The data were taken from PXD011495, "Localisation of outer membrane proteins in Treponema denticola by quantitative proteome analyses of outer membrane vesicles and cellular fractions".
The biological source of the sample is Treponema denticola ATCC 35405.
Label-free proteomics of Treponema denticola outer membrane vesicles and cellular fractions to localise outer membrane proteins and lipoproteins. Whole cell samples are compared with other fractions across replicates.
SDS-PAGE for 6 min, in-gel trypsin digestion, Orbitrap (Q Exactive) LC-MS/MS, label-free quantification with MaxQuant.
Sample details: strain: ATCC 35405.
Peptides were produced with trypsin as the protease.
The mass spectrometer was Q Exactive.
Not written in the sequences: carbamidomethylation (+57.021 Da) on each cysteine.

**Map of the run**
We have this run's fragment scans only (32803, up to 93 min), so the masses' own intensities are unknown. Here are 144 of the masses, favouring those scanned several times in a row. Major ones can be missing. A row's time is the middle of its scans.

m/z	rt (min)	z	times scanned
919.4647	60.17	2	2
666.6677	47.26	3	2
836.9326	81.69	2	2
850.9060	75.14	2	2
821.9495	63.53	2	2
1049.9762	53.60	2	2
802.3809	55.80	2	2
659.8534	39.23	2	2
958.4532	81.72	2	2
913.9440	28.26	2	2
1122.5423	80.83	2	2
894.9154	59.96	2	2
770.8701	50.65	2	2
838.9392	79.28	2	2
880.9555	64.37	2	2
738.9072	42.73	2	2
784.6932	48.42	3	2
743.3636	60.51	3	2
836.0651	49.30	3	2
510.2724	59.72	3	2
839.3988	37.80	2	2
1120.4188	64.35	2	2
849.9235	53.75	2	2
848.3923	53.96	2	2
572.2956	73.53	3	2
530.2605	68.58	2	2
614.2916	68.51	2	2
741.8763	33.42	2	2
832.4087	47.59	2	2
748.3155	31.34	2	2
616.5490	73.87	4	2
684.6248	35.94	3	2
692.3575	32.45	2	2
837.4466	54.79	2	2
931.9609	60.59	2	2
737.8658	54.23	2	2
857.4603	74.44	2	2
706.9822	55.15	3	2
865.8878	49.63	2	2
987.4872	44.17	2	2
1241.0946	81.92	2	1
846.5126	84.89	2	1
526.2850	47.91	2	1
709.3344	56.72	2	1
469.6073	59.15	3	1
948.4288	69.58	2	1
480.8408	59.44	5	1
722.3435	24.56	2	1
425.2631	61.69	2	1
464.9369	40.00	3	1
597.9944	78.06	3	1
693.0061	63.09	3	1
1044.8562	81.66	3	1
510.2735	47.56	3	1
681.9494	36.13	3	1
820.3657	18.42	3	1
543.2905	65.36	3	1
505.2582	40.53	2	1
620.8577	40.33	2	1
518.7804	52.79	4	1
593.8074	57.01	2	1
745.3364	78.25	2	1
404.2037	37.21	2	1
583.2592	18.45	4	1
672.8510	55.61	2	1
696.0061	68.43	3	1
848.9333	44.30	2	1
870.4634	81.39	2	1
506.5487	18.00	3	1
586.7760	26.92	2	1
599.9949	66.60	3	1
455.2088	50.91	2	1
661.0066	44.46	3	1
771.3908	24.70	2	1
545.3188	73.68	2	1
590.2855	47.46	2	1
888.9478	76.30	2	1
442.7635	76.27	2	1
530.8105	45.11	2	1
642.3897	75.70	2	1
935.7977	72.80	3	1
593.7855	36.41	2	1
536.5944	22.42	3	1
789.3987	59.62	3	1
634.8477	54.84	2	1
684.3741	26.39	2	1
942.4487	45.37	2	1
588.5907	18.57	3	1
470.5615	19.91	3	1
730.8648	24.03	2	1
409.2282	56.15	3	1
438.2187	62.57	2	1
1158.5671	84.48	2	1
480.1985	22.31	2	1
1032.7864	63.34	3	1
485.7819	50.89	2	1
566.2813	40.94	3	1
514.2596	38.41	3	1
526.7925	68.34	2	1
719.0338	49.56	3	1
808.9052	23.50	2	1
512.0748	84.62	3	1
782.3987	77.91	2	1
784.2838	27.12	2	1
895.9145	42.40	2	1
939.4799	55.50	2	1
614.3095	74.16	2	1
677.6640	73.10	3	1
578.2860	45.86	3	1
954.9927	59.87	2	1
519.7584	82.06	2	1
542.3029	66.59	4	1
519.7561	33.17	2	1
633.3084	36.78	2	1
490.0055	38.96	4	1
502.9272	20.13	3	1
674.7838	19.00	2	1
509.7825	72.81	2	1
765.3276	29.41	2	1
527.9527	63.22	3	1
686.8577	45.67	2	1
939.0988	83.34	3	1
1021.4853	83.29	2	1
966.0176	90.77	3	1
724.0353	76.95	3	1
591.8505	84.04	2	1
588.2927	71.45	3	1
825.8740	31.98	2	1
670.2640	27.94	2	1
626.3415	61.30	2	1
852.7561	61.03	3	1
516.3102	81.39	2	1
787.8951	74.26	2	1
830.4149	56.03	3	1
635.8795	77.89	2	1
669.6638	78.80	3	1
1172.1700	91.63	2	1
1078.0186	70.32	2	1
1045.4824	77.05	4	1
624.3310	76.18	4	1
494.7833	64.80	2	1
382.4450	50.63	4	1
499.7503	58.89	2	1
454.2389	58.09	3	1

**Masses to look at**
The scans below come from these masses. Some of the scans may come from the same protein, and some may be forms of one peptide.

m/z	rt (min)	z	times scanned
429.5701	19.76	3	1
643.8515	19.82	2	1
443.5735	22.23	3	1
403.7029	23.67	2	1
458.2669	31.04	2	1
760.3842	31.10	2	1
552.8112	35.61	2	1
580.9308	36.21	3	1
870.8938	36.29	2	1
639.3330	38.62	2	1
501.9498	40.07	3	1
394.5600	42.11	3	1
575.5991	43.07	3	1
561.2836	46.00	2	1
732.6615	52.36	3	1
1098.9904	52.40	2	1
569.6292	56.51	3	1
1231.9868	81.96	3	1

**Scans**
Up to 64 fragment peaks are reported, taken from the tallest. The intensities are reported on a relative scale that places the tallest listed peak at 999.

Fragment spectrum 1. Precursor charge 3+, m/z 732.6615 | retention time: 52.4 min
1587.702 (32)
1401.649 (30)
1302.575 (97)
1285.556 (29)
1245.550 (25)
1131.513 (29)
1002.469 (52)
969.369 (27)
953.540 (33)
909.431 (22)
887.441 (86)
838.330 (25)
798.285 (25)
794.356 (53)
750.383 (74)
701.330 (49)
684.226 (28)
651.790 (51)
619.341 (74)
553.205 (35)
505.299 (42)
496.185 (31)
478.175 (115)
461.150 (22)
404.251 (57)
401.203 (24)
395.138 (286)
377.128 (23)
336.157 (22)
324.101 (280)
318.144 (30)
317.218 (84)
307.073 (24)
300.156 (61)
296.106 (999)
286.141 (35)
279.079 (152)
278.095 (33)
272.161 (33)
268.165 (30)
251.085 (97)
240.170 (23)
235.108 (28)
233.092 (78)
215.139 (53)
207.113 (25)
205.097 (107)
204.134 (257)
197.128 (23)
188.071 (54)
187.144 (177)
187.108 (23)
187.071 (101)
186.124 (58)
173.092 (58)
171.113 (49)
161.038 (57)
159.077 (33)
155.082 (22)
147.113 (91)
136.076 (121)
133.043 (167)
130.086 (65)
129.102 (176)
Top hit: CYATIGEVGNEDHMNTSLGK
Confidence: secure, 99%
Source protein: Large ribosomal subunit protein uL2 (rplB, Q73PM9)
Ion assignments: {"147.113": "y1+", "204.134": "y2+", "317.218": "y3+", "404.251": "y4+", "505.299": "y5+", "619.341": "y6+", "750.383": "y7+", "887.441": "y8+", "1002.469": "y9+", "1131.513": "y10+", "1245.550": "y11+", "1302.575": "y12+", "651.790": "y12++", "1401.649": "y13+", "701.330": "y13++", "1587.702": "y15+", "794.356": "y15++", "324.101": "b2+", "395.138": "b3+", "496.185": "b4+", "129.102": "y1-H2O+", "130.086": "y1-NH3+", "186.124": "y2-H2O+", "187.108": "y2-NH3+", "1285.556": "y12-NH3+", "377.128": "b3-H2O+", "478.175": "b4-H2O+", "133.043": "a1+", "296.106": "a2+", "155.082": "internal AT-H2O", "159.077": "internal GE-CO", "171.113": "internal IG", "173.092": "internal AT", "187.071": "internal GE", "187.144": "internal TI-CO", "197.128": "internal TI-H2O", "207.113": "internal YA-CO", "215.139": "internal TI", "235.108": "internal YA", "272.161": "internal TIG", "286.141": "internal GEV", "300.156": "internal IGE", "318.144": "internal YAT-H2O", "336.157": "internal YAT", "401.203": "internal TIGE", "136.076": "imm. Y"}

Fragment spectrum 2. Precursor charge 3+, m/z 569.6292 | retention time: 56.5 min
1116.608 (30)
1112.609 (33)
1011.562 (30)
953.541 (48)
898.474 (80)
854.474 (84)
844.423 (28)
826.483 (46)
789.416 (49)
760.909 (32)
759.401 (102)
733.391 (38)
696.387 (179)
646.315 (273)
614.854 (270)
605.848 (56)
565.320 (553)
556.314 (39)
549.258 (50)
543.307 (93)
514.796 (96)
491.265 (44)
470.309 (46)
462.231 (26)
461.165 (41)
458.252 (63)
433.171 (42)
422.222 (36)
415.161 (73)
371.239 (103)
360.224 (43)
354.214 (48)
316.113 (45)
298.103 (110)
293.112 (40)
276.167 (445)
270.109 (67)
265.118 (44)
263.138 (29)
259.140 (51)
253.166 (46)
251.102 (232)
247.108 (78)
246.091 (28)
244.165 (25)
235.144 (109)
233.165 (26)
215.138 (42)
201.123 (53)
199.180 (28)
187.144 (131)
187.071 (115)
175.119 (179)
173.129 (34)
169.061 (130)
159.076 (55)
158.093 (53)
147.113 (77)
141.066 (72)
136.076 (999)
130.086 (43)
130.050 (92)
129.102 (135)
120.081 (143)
Top hit: EGEYVTIRLPSGETR
Confidence: secure, 99%
Source protein: Large ribosomal subunit protein uL2 (rplB, Q73PM9)
Ion assignments: {"175.119": "y1+", "276.167": "y2+", "462.231": "y4+", "549.258": "y5+", "646.315": "y6+", "759.401": "y7+", "458.252": "y8++", "514.796": "y9++", "565.320": "y10++", "614.854": "y11++", "696.387": "y12++", "760.909": "y13++", "789.416": "y14++", "187.071": "b2+", "316.113": "b3+", "158.093": "y1-NH3+", "259.140": "y2-NH3+", "898.474": "y8-NH3+", "1011.562": "y9-NH3+", "1112.609": "y10-NH3+", "556.314": "y10-H2O++", "605.848": "y11-H2O++", "169.061": "b2-H2O+", "298.103": "b3-H2O+", "461.165": "b4-H2O+", "159.076": "a2+", "173.129": "internal VT-CO", "187.144": "internal TI-CO", "201.123": "internal VT", "215.138": "internal TI", "235.144": "internal YV-CO", "263.138": "internal YV", "265.118": "internal EY-CO", "293.112": "internal EY", "371.239": "internal TIR", "470.309": "internal VTIR", "136.076": "imm. Y"}

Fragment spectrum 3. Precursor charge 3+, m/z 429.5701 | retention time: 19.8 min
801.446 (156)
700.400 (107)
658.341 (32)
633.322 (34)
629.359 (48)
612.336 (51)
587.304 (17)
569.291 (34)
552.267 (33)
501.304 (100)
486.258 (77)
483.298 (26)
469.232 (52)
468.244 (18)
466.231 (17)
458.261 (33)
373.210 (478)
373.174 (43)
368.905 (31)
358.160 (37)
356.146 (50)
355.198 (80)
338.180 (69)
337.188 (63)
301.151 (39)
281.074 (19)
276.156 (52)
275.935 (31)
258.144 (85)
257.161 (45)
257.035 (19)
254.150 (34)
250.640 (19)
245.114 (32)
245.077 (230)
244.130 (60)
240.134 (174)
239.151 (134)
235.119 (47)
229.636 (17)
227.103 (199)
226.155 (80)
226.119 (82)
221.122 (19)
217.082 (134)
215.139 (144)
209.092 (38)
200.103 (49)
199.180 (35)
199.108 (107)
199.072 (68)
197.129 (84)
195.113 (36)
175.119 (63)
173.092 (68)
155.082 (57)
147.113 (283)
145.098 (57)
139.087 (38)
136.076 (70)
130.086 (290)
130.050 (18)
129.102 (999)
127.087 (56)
Top hit: KDEITAQKPEK
Confidence: secure, 99%
Source protein: Large ribosomal subunit protein uL2 (rplB, Q73PM9)
Ion assignments: {"147.113": "y1+", "276.156": "y2+", "373.210": "y3+", "501.304": "y4+", "629.359": "y5+", "700.400": "y6+", "801.446": "y7+", "244.130": "b2+", "373.174": "b3+", "486.258": "b4+", "587.304": "b5+", "658.341": "b6+", "129.102": "y1-H2O+", "130.086": "y1-NH3+", "258.144": "y2-H2O+", "355.198": "y3-H2O+", "483.298": "y4-H2O+", "612.336": "y5-NH3+", "226.119": "b2-H2O+", "227.103": "b2-NH3+", "356.146": "b3-NH3+", "468.244": "b4-H2O+", "469.232": "b4-NH3+", "235.119": "b4-NH3++", "569.291": "b5-H2O+", "458.261": "a4+", "145.098": "internal TA-CO", "155.082": "internal TA-H2O", "173.092": "internal TA", "197.129": "internal IT-H2O", "200.103": "internal AQ", "215.139": "internal IT", "217.082": "internal DE-CO", "226.155": "internal KP", "245.077": "internal DE", "257.161": "internal QK", "301.151": "internal TAQ", "358.160": "internal DEI"}

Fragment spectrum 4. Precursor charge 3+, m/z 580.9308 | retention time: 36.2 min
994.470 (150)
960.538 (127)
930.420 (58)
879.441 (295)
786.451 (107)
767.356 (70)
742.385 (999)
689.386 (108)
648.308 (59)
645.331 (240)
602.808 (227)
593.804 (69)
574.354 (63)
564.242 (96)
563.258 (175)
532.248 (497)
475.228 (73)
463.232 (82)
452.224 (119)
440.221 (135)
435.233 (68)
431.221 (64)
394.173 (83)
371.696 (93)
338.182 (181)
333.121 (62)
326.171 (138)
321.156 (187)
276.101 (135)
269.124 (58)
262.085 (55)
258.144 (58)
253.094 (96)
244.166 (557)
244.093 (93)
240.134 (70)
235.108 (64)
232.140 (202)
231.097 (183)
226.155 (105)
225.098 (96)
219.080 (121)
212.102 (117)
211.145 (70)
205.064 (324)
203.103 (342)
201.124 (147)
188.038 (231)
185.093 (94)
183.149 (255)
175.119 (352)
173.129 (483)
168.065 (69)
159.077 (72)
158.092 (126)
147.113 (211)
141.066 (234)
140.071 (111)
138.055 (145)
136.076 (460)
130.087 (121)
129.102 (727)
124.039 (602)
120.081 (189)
Top hit: GM(ox)AM(ox)NPIDHPLGGGEGR
Confidence: secure, 99%
Source protein: Large ribosomal subunit protein uL2 (rplB, Q73PM9)
Ion assignments: {"175.119": "y1+", "232.140": "y2+", "475.228": "y5+", "532.248": "y6+", "645.331": "y7+", "742.385": "y8+", "371.696": "y8++", "879.441": "y9+", "440.221": "y9++", "994.470": "y10+", "602.808": "y12++", "205.064": "b2+", "276.101": "b3+", "158.092": "y1-NH3+", "431.221": "y9-H2O++", "593.804": "y12-H2O++", "141.066": "b2-CH4SO+", "212.102": "b3-CH4SO+", "244.093": "internal GGE", "326.171": "internal PID", "333.121": "internal AM(ox)N", "463.232": "internal PIDH"}
Likely also present: SIGTIDEGLKK, charge 2, m/z 580.83; its peaks: y1+ 147.113, b2+ 201.124, b3+ 258.144, y5+ 574.354, y6+ 689.386, y9+ 960.538

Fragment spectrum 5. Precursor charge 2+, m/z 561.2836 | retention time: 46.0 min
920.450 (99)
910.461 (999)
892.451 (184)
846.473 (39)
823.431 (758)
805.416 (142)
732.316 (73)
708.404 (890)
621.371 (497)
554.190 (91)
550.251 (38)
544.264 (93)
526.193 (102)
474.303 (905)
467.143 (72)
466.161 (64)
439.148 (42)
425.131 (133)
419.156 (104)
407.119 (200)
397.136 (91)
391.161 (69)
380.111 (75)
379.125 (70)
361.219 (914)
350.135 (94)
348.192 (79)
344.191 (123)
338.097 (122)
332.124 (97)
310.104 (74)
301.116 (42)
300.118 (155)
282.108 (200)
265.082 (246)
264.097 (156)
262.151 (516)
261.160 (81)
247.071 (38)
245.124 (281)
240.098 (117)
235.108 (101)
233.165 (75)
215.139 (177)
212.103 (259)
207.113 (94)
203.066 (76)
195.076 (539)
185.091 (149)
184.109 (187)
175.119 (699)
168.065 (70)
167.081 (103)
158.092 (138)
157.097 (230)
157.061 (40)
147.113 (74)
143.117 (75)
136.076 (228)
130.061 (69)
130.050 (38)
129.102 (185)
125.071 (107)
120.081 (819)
Top hit: NPSDSFIVSR
Confidence: secure, 99%
Source protein: Large ribosomal subunit protein uL2 (rplB, Q73PM9)
Ion assignments: {"175.119": "y1+", "262.151": "y2+", "361.219": "y3+", "474.303": "y4+", "621.371": "y5+", "708.404": "y6+", "823.431": "y7+", "910.461": "y8+", "212.103": "b2+", "158.092": "y1-NH3+", "245.124": "y2-NH3+", "344.191": "y3-NH3+", "805.416": "y7-H2O+", "892.451": "y8-H2O+", "195.076": "b2-NH3+", "282.108": "b3-NH3+", "397.136": "b4-NH3+", "184.109": "a2+", "157.097": "internal PS-CO", "167.081": "internal PS-H2O", "185.091": "internal PS", "203.066": "internal SD", "207.113": "internal SF-CO", "233.165": "internal FI-CO", "235.108": "internal SF", "261.160": "internal FI", "300.118": "internal PSD", "332.124": "internal DSF-H2O", "348.192": "internal SFI", "350.135": "internal DSF", "120.081": "imm. F"}

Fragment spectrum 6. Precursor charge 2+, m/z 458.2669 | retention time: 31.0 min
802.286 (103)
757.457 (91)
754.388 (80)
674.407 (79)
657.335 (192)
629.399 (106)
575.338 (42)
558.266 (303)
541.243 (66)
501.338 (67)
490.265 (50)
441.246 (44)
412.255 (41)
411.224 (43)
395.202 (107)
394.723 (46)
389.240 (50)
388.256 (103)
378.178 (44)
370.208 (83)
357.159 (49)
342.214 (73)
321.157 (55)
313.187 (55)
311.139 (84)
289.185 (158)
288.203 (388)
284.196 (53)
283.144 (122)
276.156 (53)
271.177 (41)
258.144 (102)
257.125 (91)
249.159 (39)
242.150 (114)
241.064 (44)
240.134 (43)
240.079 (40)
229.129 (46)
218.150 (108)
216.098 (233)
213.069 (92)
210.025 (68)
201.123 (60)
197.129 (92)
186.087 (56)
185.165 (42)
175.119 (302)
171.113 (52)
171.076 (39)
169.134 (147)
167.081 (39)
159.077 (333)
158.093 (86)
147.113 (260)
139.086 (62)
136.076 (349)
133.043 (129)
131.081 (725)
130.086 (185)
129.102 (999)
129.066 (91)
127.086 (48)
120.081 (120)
Top hit: SAGAGALVAAK
Confidence: secure, 99%
Source protein: Large ribosomal subunit protein uL2 (rplB, Q73PM9)
Ion assignments: {"147.113": "y1+", "218.150": "y2+", "289.185": "y3+", "388.256": "y4+", "501.338": "y5+", "629.399": "y7+", "757.457": "y9+", "159.077": "b2+", "216.098": "b3+", "129.102": "y1-H2O+", "130.086": "y1-NH3+", "201.123": "y2-NH3+", "271.177": "y3-H2O+", "131.081": "a2+", "186.087": "internal GAG", "242.150": "internal GAL", "257.125": "internal AGAG", "284.196": "internal ALV", "313.187": "internal AGAL"}
Likely also present: CPVYGYR, charge 2, m/z 457.71; its peaks: y1+ 175.119, b3+ 357.159, y3+ 395.202, y4+ 558.266, y5+ 657.335, y6+ 754.388

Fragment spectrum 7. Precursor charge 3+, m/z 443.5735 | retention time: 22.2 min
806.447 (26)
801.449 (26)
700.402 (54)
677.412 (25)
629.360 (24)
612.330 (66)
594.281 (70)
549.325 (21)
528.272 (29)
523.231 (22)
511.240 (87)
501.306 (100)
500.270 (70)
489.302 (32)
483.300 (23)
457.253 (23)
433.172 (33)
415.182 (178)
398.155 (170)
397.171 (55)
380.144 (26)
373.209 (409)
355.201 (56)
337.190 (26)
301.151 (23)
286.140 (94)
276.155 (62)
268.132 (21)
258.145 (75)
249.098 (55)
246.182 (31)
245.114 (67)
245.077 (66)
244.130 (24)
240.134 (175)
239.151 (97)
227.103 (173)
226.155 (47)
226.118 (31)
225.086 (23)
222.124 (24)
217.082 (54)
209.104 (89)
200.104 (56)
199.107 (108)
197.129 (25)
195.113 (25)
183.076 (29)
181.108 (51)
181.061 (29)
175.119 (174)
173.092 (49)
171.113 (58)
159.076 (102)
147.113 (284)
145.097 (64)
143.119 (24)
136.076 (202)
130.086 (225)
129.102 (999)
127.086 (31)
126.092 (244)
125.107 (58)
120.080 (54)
Compared with scan 3, this peptide measures about 42.01 Da heavier. The peaks in common include that scan's y1+, y2+, y3+, y4+, y5+, y6+ and y7+. Moved by the same mass: scan 3's b2+ to 286.140, b3+ to 415.182, b4+ to 528.272.
Top hit: (ac)-KDEITAQKPEK
Confidence: probable, 90%
Source protein: Large ribosomal subunit protein uL2 (rplB, Q73PM9)
Ion assignments: {"147.113": "y1+", "276.155": "y2+", "373.209": "y3+", "501.306": "y4+", "629.360": "y5+", "700.402": "y6+", "801.449": "y7+", "171.113": "b1+", "286.140": "b2+", "415.182": "b3+", "528.272": "b4+", "129.102": "y1-H2O+", "130.086": "y1-NH3+", "355.201": "y3-H2O+", "483.300": "y4-H2O+", "612.330": "y5-NH3+", "268.132": "b2-H2O+", "397.171": "b3-H2O+", "398.155": "b3-NH3+", "511.240": "b4-NH3+", "143.119": "a1+", "258.145": "a2+", "500.270": "a4+", "301.151": "internal TAQ"}

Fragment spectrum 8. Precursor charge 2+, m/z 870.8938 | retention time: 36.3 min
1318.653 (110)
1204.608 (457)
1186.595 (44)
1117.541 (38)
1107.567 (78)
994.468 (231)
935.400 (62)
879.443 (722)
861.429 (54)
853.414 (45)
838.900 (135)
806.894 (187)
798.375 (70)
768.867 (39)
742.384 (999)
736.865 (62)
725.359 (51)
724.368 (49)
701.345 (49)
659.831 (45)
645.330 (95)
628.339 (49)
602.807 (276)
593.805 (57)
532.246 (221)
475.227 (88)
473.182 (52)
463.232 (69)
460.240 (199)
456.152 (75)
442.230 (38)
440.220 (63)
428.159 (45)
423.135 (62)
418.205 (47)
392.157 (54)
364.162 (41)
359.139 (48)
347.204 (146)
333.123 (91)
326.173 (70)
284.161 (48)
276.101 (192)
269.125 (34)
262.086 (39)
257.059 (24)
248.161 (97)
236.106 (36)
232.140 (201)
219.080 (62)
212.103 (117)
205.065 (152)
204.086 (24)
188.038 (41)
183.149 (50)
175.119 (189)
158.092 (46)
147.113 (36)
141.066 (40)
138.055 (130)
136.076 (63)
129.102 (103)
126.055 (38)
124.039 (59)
The same neutral mass as scan 4, in a different charge state and at about the same time. Shared peaks include that scan's y5+, y6+, y7+, y8+, y9+, y9++, y10+ and y12++.
Top hit: GM(ox)AM(ox)NPIDHPLGGGEGR
Confidence: secure, 99%
Source protein: Large ribosomal subunit protein uL2 (rplB, Q73PM9)
Ion assignments: {"175.119": "y1+", "232.140": "y2+", "418.205": "y4+", "475.227": "y5+", "532.246": "y6+", "645.330": "y7+", "742.384": "y8+", "879.443": "y9+", "440.220": "y9++", "994.468": "y10+", "1107.567": "y11+", "1204.608": "y12+", "602.807": "y12++", "1318.653": "y13+", "659.831": "y13++", "768.867": "y15++", "205.065": "b2+", "276.101": "b3+", "423.135": "b4+", "158.092": "y1-NH3+", "724.368": "y8-H2O+", "725.359": "y8-NH3+", "861.429": "y9-H2O+", "1186.595": "y12-H2O+", "593.805": "y12-H2O++", "736.865": "y15-CH4SO++", "141.066": "b2-CH4SO+", "212.103": "b3-CH4SO+", "359.139": "b4-CH4SO+", "473.182": "b5-CH4SO+", "935.400": "b9-CH4SO+", "219.080": "internal M(ox)A", "262.086": "internal M(ox)N", "326.173": "internal PID", "333.123": "internal AM(ox)N", "463.232": "internal PIDH"}

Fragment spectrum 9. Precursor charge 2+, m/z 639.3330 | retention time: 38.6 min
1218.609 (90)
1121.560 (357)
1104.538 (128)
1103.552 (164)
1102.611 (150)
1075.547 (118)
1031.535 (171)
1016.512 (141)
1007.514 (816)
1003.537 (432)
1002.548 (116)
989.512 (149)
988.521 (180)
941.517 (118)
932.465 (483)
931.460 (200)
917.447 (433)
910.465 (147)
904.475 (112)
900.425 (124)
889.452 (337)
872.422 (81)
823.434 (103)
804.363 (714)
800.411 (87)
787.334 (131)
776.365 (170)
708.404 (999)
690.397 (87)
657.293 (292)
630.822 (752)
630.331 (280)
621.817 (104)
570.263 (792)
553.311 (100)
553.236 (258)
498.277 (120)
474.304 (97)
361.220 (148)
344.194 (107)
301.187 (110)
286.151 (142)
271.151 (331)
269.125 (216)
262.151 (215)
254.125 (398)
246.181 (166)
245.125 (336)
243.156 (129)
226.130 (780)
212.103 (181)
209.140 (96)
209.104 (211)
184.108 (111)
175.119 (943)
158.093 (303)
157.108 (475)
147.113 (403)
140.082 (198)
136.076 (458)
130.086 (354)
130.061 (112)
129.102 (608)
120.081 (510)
Against scan 5, the neutral mass is about 156.10 Da heavier. Shared peaks include scan 5's y1+, y2+, y3+, y4+, y6+, y7+ and y8+.
Top hit: RNPSDSFIVSR
Confidence: secure, 99%
Source protein: Large ribosomal subunit protein uL2 (rplB, Q73PM9)
Ion assignments: {"175.119": "y1+", "262.151": "y2+", "361.220": "y3+", "474.304": "y4+", "708.404": "y6+", "823.434": "y7+", "910.465": "y8+", "1007.514": "y9+", "1121.560": "y10+", "271.151": "b2+", "570.263": "b5+", "657.293": "b6+", "804.363": "b7+", "917.447": "b8+", "1016.512": "b9+", "1103.552": "b10+", "157.108": "y1-H2O+", "158.093": "y1-NH3+", "245.125": "y2-NH3+", "344.194": "y3-NH3+", "690.397": "y6-H2O+", "989.512": "y9-H2O+", "1104.538": "y10-NH3+", "254.125": "b2-NH3+", "553.236": "b5-NH3+", "787.334": "b7-NH3+", "900.425": "b8-NH3+", "243.156": "a2+", "776.365": "a7+", "889.452": "a8+", "988.521": "a9+", "1075.547": "a10+", "630.331": "parent-H2O++", "630.822": "parent-NH3++", "184.108": "internal NP-CO", "212.103": "internal NP", "120.081": "imm. F"}

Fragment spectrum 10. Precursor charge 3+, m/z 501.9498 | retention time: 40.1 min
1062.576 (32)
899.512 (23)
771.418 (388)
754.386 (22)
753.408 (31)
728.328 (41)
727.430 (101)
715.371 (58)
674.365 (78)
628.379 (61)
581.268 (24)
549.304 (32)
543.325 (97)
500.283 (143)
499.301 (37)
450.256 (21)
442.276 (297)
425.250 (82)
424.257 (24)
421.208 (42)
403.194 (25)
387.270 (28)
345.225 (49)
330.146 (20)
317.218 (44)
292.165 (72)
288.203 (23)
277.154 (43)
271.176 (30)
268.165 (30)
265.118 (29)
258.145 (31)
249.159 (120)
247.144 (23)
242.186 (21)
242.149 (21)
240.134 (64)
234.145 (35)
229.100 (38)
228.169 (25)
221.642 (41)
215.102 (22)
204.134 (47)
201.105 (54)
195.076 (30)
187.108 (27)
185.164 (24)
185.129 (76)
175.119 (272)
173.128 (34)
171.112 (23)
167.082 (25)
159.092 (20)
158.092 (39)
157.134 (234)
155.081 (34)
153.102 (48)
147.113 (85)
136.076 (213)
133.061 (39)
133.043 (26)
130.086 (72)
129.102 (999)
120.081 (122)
Top hit: ALKEYKPMTPGLR
Confidence: secure, 99%
Source protein: Large ribosomal subunit protein uL2 (rplB, Q73PM9)
Ion assignments: {"175.119": "y1+", "288.203": "y2+", "345.225": "y3+", "442.276": "y4+", "221.642": "y4++", "543.325": "y5+", "674.365": "y6+", "771.418": "y7+", "899.512": "y8+", "450.256": "y8++", "185.129": "b2+", "158.092": "y1-NH3+", "271.176": "y2-NH3+", "425.250": "y4-NH3+", "753.408": "y7-H2O+", "754.386": "y7-NH3+", "424.257": "b4-H2O+", "157.134": "a2+", "155.081": "internal PG", "171.112": "internal GL", "201.105": "internal PM-CO", "229.100": "internal PM", "240.134": "internal KE-H2O", "242.186": "internal LK", "258.145": "internal KE", "268.165": "internal PGL", "292.165": "internal YK", "330.146": "internal PMT", "421.208": "internal KEY", "549.304": "internal KEYK", "136.076": "imm. Y"}

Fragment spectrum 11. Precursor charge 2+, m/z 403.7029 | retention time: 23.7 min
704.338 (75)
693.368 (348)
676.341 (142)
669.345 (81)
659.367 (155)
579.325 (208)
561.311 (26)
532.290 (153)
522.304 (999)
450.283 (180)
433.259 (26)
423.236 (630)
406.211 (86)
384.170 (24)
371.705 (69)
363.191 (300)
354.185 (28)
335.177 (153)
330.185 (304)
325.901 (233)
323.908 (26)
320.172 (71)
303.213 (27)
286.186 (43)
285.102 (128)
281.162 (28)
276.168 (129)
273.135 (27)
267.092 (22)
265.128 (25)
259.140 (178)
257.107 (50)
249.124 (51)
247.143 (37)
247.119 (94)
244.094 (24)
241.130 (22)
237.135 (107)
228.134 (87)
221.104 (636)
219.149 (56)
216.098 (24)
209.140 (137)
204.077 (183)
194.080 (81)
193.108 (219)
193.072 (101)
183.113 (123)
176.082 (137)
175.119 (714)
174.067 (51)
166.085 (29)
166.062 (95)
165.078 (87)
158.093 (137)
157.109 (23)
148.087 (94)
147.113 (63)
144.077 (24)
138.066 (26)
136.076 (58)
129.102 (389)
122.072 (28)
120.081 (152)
Top hit: unidentified

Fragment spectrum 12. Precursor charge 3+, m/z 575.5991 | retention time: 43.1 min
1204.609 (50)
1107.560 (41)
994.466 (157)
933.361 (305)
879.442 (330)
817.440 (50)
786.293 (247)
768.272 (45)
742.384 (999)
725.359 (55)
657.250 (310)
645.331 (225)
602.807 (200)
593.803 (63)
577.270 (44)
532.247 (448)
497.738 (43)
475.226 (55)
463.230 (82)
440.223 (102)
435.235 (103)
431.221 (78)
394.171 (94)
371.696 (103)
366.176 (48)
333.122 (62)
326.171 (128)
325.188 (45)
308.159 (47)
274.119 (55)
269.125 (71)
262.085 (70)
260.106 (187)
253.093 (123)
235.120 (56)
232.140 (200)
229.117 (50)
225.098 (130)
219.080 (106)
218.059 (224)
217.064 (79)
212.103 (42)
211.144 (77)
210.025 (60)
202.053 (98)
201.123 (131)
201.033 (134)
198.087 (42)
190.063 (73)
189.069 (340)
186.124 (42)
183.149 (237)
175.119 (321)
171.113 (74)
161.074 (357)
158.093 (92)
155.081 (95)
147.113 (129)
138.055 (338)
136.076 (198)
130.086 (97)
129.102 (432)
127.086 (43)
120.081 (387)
Compared with scan 4, the neutral mass is about 16.00 Da lighter. Recurring here: that scan's y6+, y7+, y8+, y8++, y9+, y9++, y10+ and y12++. Shifted by that mass: that scan's b2+ to 189.069, b3+ to 260.106.
Top hit: GMAM(ox)NPIDHPLGGGEGR
Confidence: secure, 99%
Source protein: Large ribosomal subunit protein uL2 (rplB, Q73PM9)
Ion assignments: {"175.119": "y1+", "232.140": "y2+", "475.226": "y5+", "532.247": "y6+", "645.331": "y7+", "742.384": "y8+", "371.696": "y8++", "879.442": "y9+", "440.223": "y9++", "994.466": "y10+", "497.738": "y10++", "1107.560": "y11+", "1204.609": "y12+", "602.807": "y12++", "189.069": "b2+", "260.106": "b3+", "158.093": "y1-NH3+", "725.359": "y8-NH3+", "431.221": "y9-H2O++", "593.803": "y12-H2O++", "161.074": "a2+", "171.113": "internal LG", "183.149": "internal PI-CO", "201.123": "internal ID-CO", "211.144": "internal PI", "212.103": "internal NP", "219.080": "internal AM(ox)", "225.098": "internal DH-CO", "229.117": "internal ID", "235.120": "internal HP", "253.093": "internal DH", "262.085": "internal M(ox)N", "325.188": "internal NPI", "326.171": "internal PID", "333.122": "internal AM(ox)N", "366.176": "internal IDH", "463.230": "internal PIDH"}

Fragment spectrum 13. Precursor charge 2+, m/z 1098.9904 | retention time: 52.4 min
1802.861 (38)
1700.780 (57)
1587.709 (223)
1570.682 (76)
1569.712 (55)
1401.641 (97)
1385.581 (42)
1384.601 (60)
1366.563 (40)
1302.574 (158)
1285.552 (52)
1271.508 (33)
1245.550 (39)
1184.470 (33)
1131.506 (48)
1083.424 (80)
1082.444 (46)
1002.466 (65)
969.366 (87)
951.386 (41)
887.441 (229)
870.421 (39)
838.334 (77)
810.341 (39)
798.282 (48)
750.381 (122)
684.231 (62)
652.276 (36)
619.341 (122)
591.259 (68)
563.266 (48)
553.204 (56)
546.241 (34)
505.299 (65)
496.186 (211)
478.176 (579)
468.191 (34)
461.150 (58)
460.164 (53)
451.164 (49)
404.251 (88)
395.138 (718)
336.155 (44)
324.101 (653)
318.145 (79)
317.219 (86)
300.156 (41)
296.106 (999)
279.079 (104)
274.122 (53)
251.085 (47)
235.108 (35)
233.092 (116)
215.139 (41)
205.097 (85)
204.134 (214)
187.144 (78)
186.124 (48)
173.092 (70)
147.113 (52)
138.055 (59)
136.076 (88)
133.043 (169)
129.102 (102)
Top hit: CYATIGEVGNEDHMNTSLGK via the M+1 peak
Confidence: secure, 99%
Source protein: Large ribosomal subunit protein uL2 (rplB, Q73PM9)
Ion assignments: {"147.113": "y1+", "204.134": "y2+", "317.219": "y3+", "404.251": "y4+", "505.299": "y5+", "619.341": "y6+", "750.381": "y7+", "887.441": "y8+", "1002.466": "y9+", "1131.506": "y10+", "1245.550": "y11+", "1302.574": "y12+", "1401.641": "y13+", "1587.709": "y15+", "1700.780": "y16+", "324.101": "b2+", "395.138": "b3+", "496.186": "b4+", "129.102": "y1-H2O+", "186.124": "y2-H2O+", "870.421": "y8-NH3+", "1285.552": "y12-NH3+", "1570.682": "y15-NH3+", "478.176": "b4-H2O+", "591.259": "b5-H2O+", "133.043": "a1+", "296.106": "a2+", "468.191": "a4+", "173.092": "internal AT", "187.144": "internal TI-CO", "215.139": "internal TI", "235.108": "internal YA", "300.156": "internal IGE", "318.145": "internal YAT-H2O", "336.155": "internal YAT", "136.076": "imm. Y"}

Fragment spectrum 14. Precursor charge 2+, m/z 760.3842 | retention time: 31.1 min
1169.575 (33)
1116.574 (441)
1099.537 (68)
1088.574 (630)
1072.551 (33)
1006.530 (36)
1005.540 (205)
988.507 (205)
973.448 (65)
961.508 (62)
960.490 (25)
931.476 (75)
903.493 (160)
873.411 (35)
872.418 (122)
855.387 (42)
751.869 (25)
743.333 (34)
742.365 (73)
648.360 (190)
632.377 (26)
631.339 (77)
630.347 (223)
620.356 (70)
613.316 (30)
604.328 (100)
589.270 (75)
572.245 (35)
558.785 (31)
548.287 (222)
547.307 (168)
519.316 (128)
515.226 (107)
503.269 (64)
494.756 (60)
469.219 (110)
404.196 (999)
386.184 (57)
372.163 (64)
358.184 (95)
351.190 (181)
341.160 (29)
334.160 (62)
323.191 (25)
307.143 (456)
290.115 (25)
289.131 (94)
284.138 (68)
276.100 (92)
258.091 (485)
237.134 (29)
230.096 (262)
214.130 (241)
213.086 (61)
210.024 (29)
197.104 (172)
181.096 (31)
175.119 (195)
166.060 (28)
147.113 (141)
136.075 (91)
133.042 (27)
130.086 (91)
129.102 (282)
Top hit: GRHPVTPWGQPCK
Confidence: secure, 99%
Source protein: Large ribosomal subunit protein uL2 (rplB, Q73PM9)
Ion assignments: {"147.113": "y1+", "307.143": "y2+", "404.196": "y3+", "589.270": "y5+", "872.418": "y7+", "973.448": "y8+", "1169.575": "y10+", "214.130": "b2+", "351.190": "b3+", "547.307": "b5+", "648.360": "b6+", "931.476": "b8+", "988.507": "b9+", "494.756": "b9++", "1116.574": "b10+", "558.785": "b10++", "129.102": "y1-H2O+", "130.086": "y1-NH3+", "289.131": "y2-H2O+", "290.115": "y2-NH3+", "386.184": "y3-H2O+", "515.226": "y4-NH3+", "572.245": "y5-NH3+", "855.387": "y7-NH3+", "197.104": "b2-NH3+", "334.160": "b3-NH3+", "630.347": "b6-H2O+", "631.339": "b6-NH3+", "1099.537": "b10-NH3+", "323.191": "a3+", "519.316": "a5+", "903.493": "a8+", "1088.574": "a10+", "751.869": "parent-NH3++", "230.096": "internal PC-CO", "258.091": "internal PC", "284.138": "internal PW", "341.160": "internal PWG", "372.163": "internal WGQ", "469.219": "internal PWGQ", "133.042": "imm. C(cam)"}

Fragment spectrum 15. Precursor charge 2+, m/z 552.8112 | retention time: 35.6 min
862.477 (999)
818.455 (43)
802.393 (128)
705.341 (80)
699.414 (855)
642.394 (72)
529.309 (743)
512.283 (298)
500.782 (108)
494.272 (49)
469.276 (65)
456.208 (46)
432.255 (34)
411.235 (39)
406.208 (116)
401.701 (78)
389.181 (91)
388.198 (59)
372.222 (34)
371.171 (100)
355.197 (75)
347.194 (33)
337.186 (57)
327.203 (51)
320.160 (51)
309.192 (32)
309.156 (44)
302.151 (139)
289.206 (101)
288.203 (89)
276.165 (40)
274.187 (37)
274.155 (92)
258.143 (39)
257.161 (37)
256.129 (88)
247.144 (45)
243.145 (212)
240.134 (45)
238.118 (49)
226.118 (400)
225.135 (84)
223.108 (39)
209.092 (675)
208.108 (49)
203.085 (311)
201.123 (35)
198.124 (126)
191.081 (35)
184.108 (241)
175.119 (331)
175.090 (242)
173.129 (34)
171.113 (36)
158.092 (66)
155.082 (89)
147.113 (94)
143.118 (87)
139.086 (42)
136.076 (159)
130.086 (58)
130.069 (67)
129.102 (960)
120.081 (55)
Top hit: NKYGIPGTVR
Confidence: secure, 99%
Source protein: Large ribosomal subunit protein uL2 (rplB, Q73PM9)
Ion assignments: {"175.119": "y1+", "274.187": "y2+", "432.255": "y4+", "529.309": "y5+", "642.394": "y6+", "699.414": "y7+", "862.477": "y8+", "243.145": "b2+", "406.208": "b3+", "337.186": "b6++", "158.092": "y1-NH3+", "257.161": "y2-NH3+", "512.283": "y5-NH3+", "225.135": "b2-H2O+", "226.118": "b2-NH3+", "388.198": "b3-H2O+", "389.181": "b3-NH3+", "143.118": "internal GI-CO", "155.082": "internal PG", "171.113": "internal GI", "173.129": "internal TV-CO", "201.123": "internal TV", "238.118": "internal PGT-H2O", "240.134": "internal GTV-H2O", "256.129": "internal PGT", "258.143": "internal GTV", "355.197": "internal PGTV", "136.076": "imm. Y"}
Likely also present: MAVPGATEAEK, charge 2, m/z 552.27; its peaks: y1+ 147.113, b2+ 203.085, b3+ 302.151, y3+ 347.194, y7+ 705.341, y8+ 802.393

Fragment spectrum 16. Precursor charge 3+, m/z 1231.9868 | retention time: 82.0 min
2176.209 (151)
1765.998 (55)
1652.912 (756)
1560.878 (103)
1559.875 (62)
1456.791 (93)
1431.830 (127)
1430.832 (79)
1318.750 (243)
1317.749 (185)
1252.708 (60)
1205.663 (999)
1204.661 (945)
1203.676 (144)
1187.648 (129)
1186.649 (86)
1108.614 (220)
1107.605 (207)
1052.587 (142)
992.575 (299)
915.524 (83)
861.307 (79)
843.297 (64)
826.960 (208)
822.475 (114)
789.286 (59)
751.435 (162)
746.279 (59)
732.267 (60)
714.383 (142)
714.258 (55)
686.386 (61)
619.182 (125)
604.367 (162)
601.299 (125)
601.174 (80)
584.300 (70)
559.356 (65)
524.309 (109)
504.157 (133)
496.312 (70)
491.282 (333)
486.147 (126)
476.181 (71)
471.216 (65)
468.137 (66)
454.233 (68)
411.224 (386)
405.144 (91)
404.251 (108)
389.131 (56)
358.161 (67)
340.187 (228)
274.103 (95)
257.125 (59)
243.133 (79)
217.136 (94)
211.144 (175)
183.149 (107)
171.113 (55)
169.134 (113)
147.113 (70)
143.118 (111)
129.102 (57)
Top hit: IMSGEMATLDVANALPLEAIPVGFTVHNIELTIGR via the M+1 peak
Confidence: uncertain, 60%
Source protein: Large ribosomal subunit protein uL2 (rplB, Q73PM9), if the peptide is right
Ion assignments: {"559.356": "y5+", "915.524": "y8+", "1052.587": "y9+", "1252.708": "y11+", "1456.791": "y13+", "1652.912": "y15+", "826.960": "y15++", "1765.998": "y16+", "2176.209": "y20+", "217.136": "a2+"}

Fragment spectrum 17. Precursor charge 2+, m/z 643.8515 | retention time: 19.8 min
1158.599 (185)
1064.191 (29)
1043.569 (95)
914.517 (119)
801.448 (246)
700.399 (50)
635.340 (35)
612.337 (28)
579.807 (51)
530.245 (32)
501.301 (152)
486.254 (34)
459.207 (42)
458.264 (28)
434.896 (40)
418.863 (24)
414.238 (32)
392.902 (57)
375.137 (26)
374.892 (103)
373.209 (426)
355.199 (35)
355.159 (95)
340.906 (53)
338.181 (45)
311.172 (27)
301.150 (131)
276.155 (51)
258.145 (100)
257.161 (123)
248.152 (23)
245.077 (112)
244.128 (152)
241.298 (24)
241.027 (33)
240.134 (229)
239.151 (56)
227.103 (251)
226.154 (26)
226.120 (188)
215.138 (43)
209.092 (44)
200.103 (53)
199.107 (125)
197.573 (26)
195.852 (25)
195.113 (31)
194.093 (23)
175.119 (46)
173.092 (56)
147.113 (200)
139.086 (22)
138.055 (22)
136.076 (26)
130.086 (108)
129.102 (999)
The same neutral mass as scan 3, at another charge and at about the same time. Recurring here: scan 3's b2+, b4+, y1+, y2+, y3+, y4+, y6+ and y7+.
Top hit: KDEITAQKPEK
Confidence: secure, 99%
Source protein: Large ribosomal subunit protein uL2 (rplB, Q73PM9)
Ion assignments: {"147.113": "y1+", "276.155": "y2+", "373.209": "y3+", "501.301": "y4+", "700.399": "y6+", "801.448": "y7+", "914.517": "y8+", "1043.569": "y9+", "1158.599": "y10+", "579.807": "y10++", "244.128": "b2+", "486.254": "b4+", "129.102": "y1-H2O+", "130.086": "y1-NH3+", "258.145": "y2-H2O+", "355.199": "y3-H2O+", "612.337": "y5-NH3+", "226.120": "b2-H2O+", "227.103": "b2-NH3+", "355.159": "b3-H2O+", "458.264": "a4+", "635.340": "parent-NH3++", "173.092": "internal TA", "200.103": "internal AQ", "215.138": "internal IT", "226.154": "internal KP", "245.077": "internal DE", "257.161": "internal QK", "301.150": "internal TAQ", "414.238": "internal ITAQ", "459.207": "internal DEIT"}

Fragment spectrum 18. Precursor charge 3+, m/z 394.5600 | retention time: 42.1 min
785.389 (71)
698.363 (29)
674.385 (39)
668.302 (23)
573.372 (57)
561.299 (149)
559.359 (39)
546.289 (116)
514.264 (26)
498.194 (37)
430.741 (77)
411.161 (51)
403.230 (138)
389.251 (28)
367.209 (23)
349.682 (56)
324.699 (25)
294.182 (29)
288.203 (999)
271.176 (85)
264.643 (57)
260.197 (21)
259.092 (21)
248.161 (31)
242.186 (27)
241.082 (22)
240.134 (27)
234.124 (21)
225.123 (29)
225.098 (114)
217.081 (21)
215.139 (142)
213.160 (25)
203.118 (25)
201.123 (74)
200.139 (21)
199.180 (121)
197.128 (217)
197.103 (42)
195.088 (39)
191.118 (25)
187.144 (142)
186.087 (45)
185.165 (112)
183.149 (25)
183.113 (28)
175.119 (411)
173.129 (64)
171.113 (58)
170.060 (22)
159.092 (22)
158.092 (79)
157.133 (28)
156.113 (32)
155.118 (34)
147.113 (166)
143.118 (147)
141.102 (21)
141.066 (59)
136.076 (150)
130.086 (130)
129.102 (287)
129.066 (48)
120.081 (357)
Top hit: IIGISHGTDIR
Confidence: secure, 99%
Source protein: Glycosyl transferase, group 1 family protein (TDE_0374, Q73QR9)
Ion assignments: {"175.119": "y1+", "288.203": "y2+", "403.230": "y3+", "561.299": "y5+", "698.363": "y6+", "349.682": "y6++", "785.389": "y7+", "158.092": "y1-NH3+", "271.176": "y2-NH3+", "199.180": "a2+", "411.161": "internal HGTD"}

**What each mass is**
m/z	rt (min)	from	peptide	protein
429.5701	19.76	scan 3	KDEITAQKPEK	rplB
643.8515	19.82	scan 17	KDEITAQKPEK	rplB
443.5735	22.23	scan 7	(ac)-KDEITAQKPEK	rplB
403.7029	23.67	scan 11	no label	-
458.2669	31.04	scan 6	SAGAGALVAAK	rplB
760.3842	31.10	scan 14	GRHPVTPWGQPCK	rplB
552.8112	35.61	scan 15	NKYGIPGTVR	rplB
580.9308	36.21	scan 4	GM(ox)AM(ox)NPIDHPLGGGEGR	rplB
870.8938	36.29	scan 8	GM(ox)AM(ox)NPIDHPLGGGEGR	rplB
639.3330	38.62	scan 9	RNPSDSFIVSR	rplB
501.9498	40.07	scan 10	ALKEYKPMTPGLR	rplB
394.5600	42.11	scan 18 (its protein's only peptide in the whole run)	IIGISHGTDIR	Glycosyl transferase, group 1 family protein (Q73QR9) (rests on one peptide)
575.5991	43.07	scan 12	GMAM(ox)NPIDHPLGGGEGR	rplB
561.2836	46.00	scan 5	NPSDSFIVSR	rplB
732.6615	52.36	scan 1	CYATIGEVGNEDHMNTSLGK	rplB
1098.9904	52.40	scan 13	CYATIGEVGNEDHMNTSLGK via the M+1 peak	rplB
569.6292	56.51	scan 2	EGEYVTIRLPSGETR	rplB
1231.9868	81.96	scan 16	IMSGEMATLDVANALPLEAIPVGFTVHNIELTIGR via the M+1 peak (uncertain)	rplB, if the peptide is right

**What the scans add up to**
- Scans 1, 2, 3, 4, 5, 6, 7, 8, 9, 10, 12, 13, 14, 15 and 17: 10 peptides of Large ribosomal subunit protein uL2 (rplB, Q73PM9). These scans cover residues 2-14, 21-31, 70-79, 157-182, 188-207, 222-238, 241-253 and 261-271 of its 276 residues. Scan 16 may belong here too.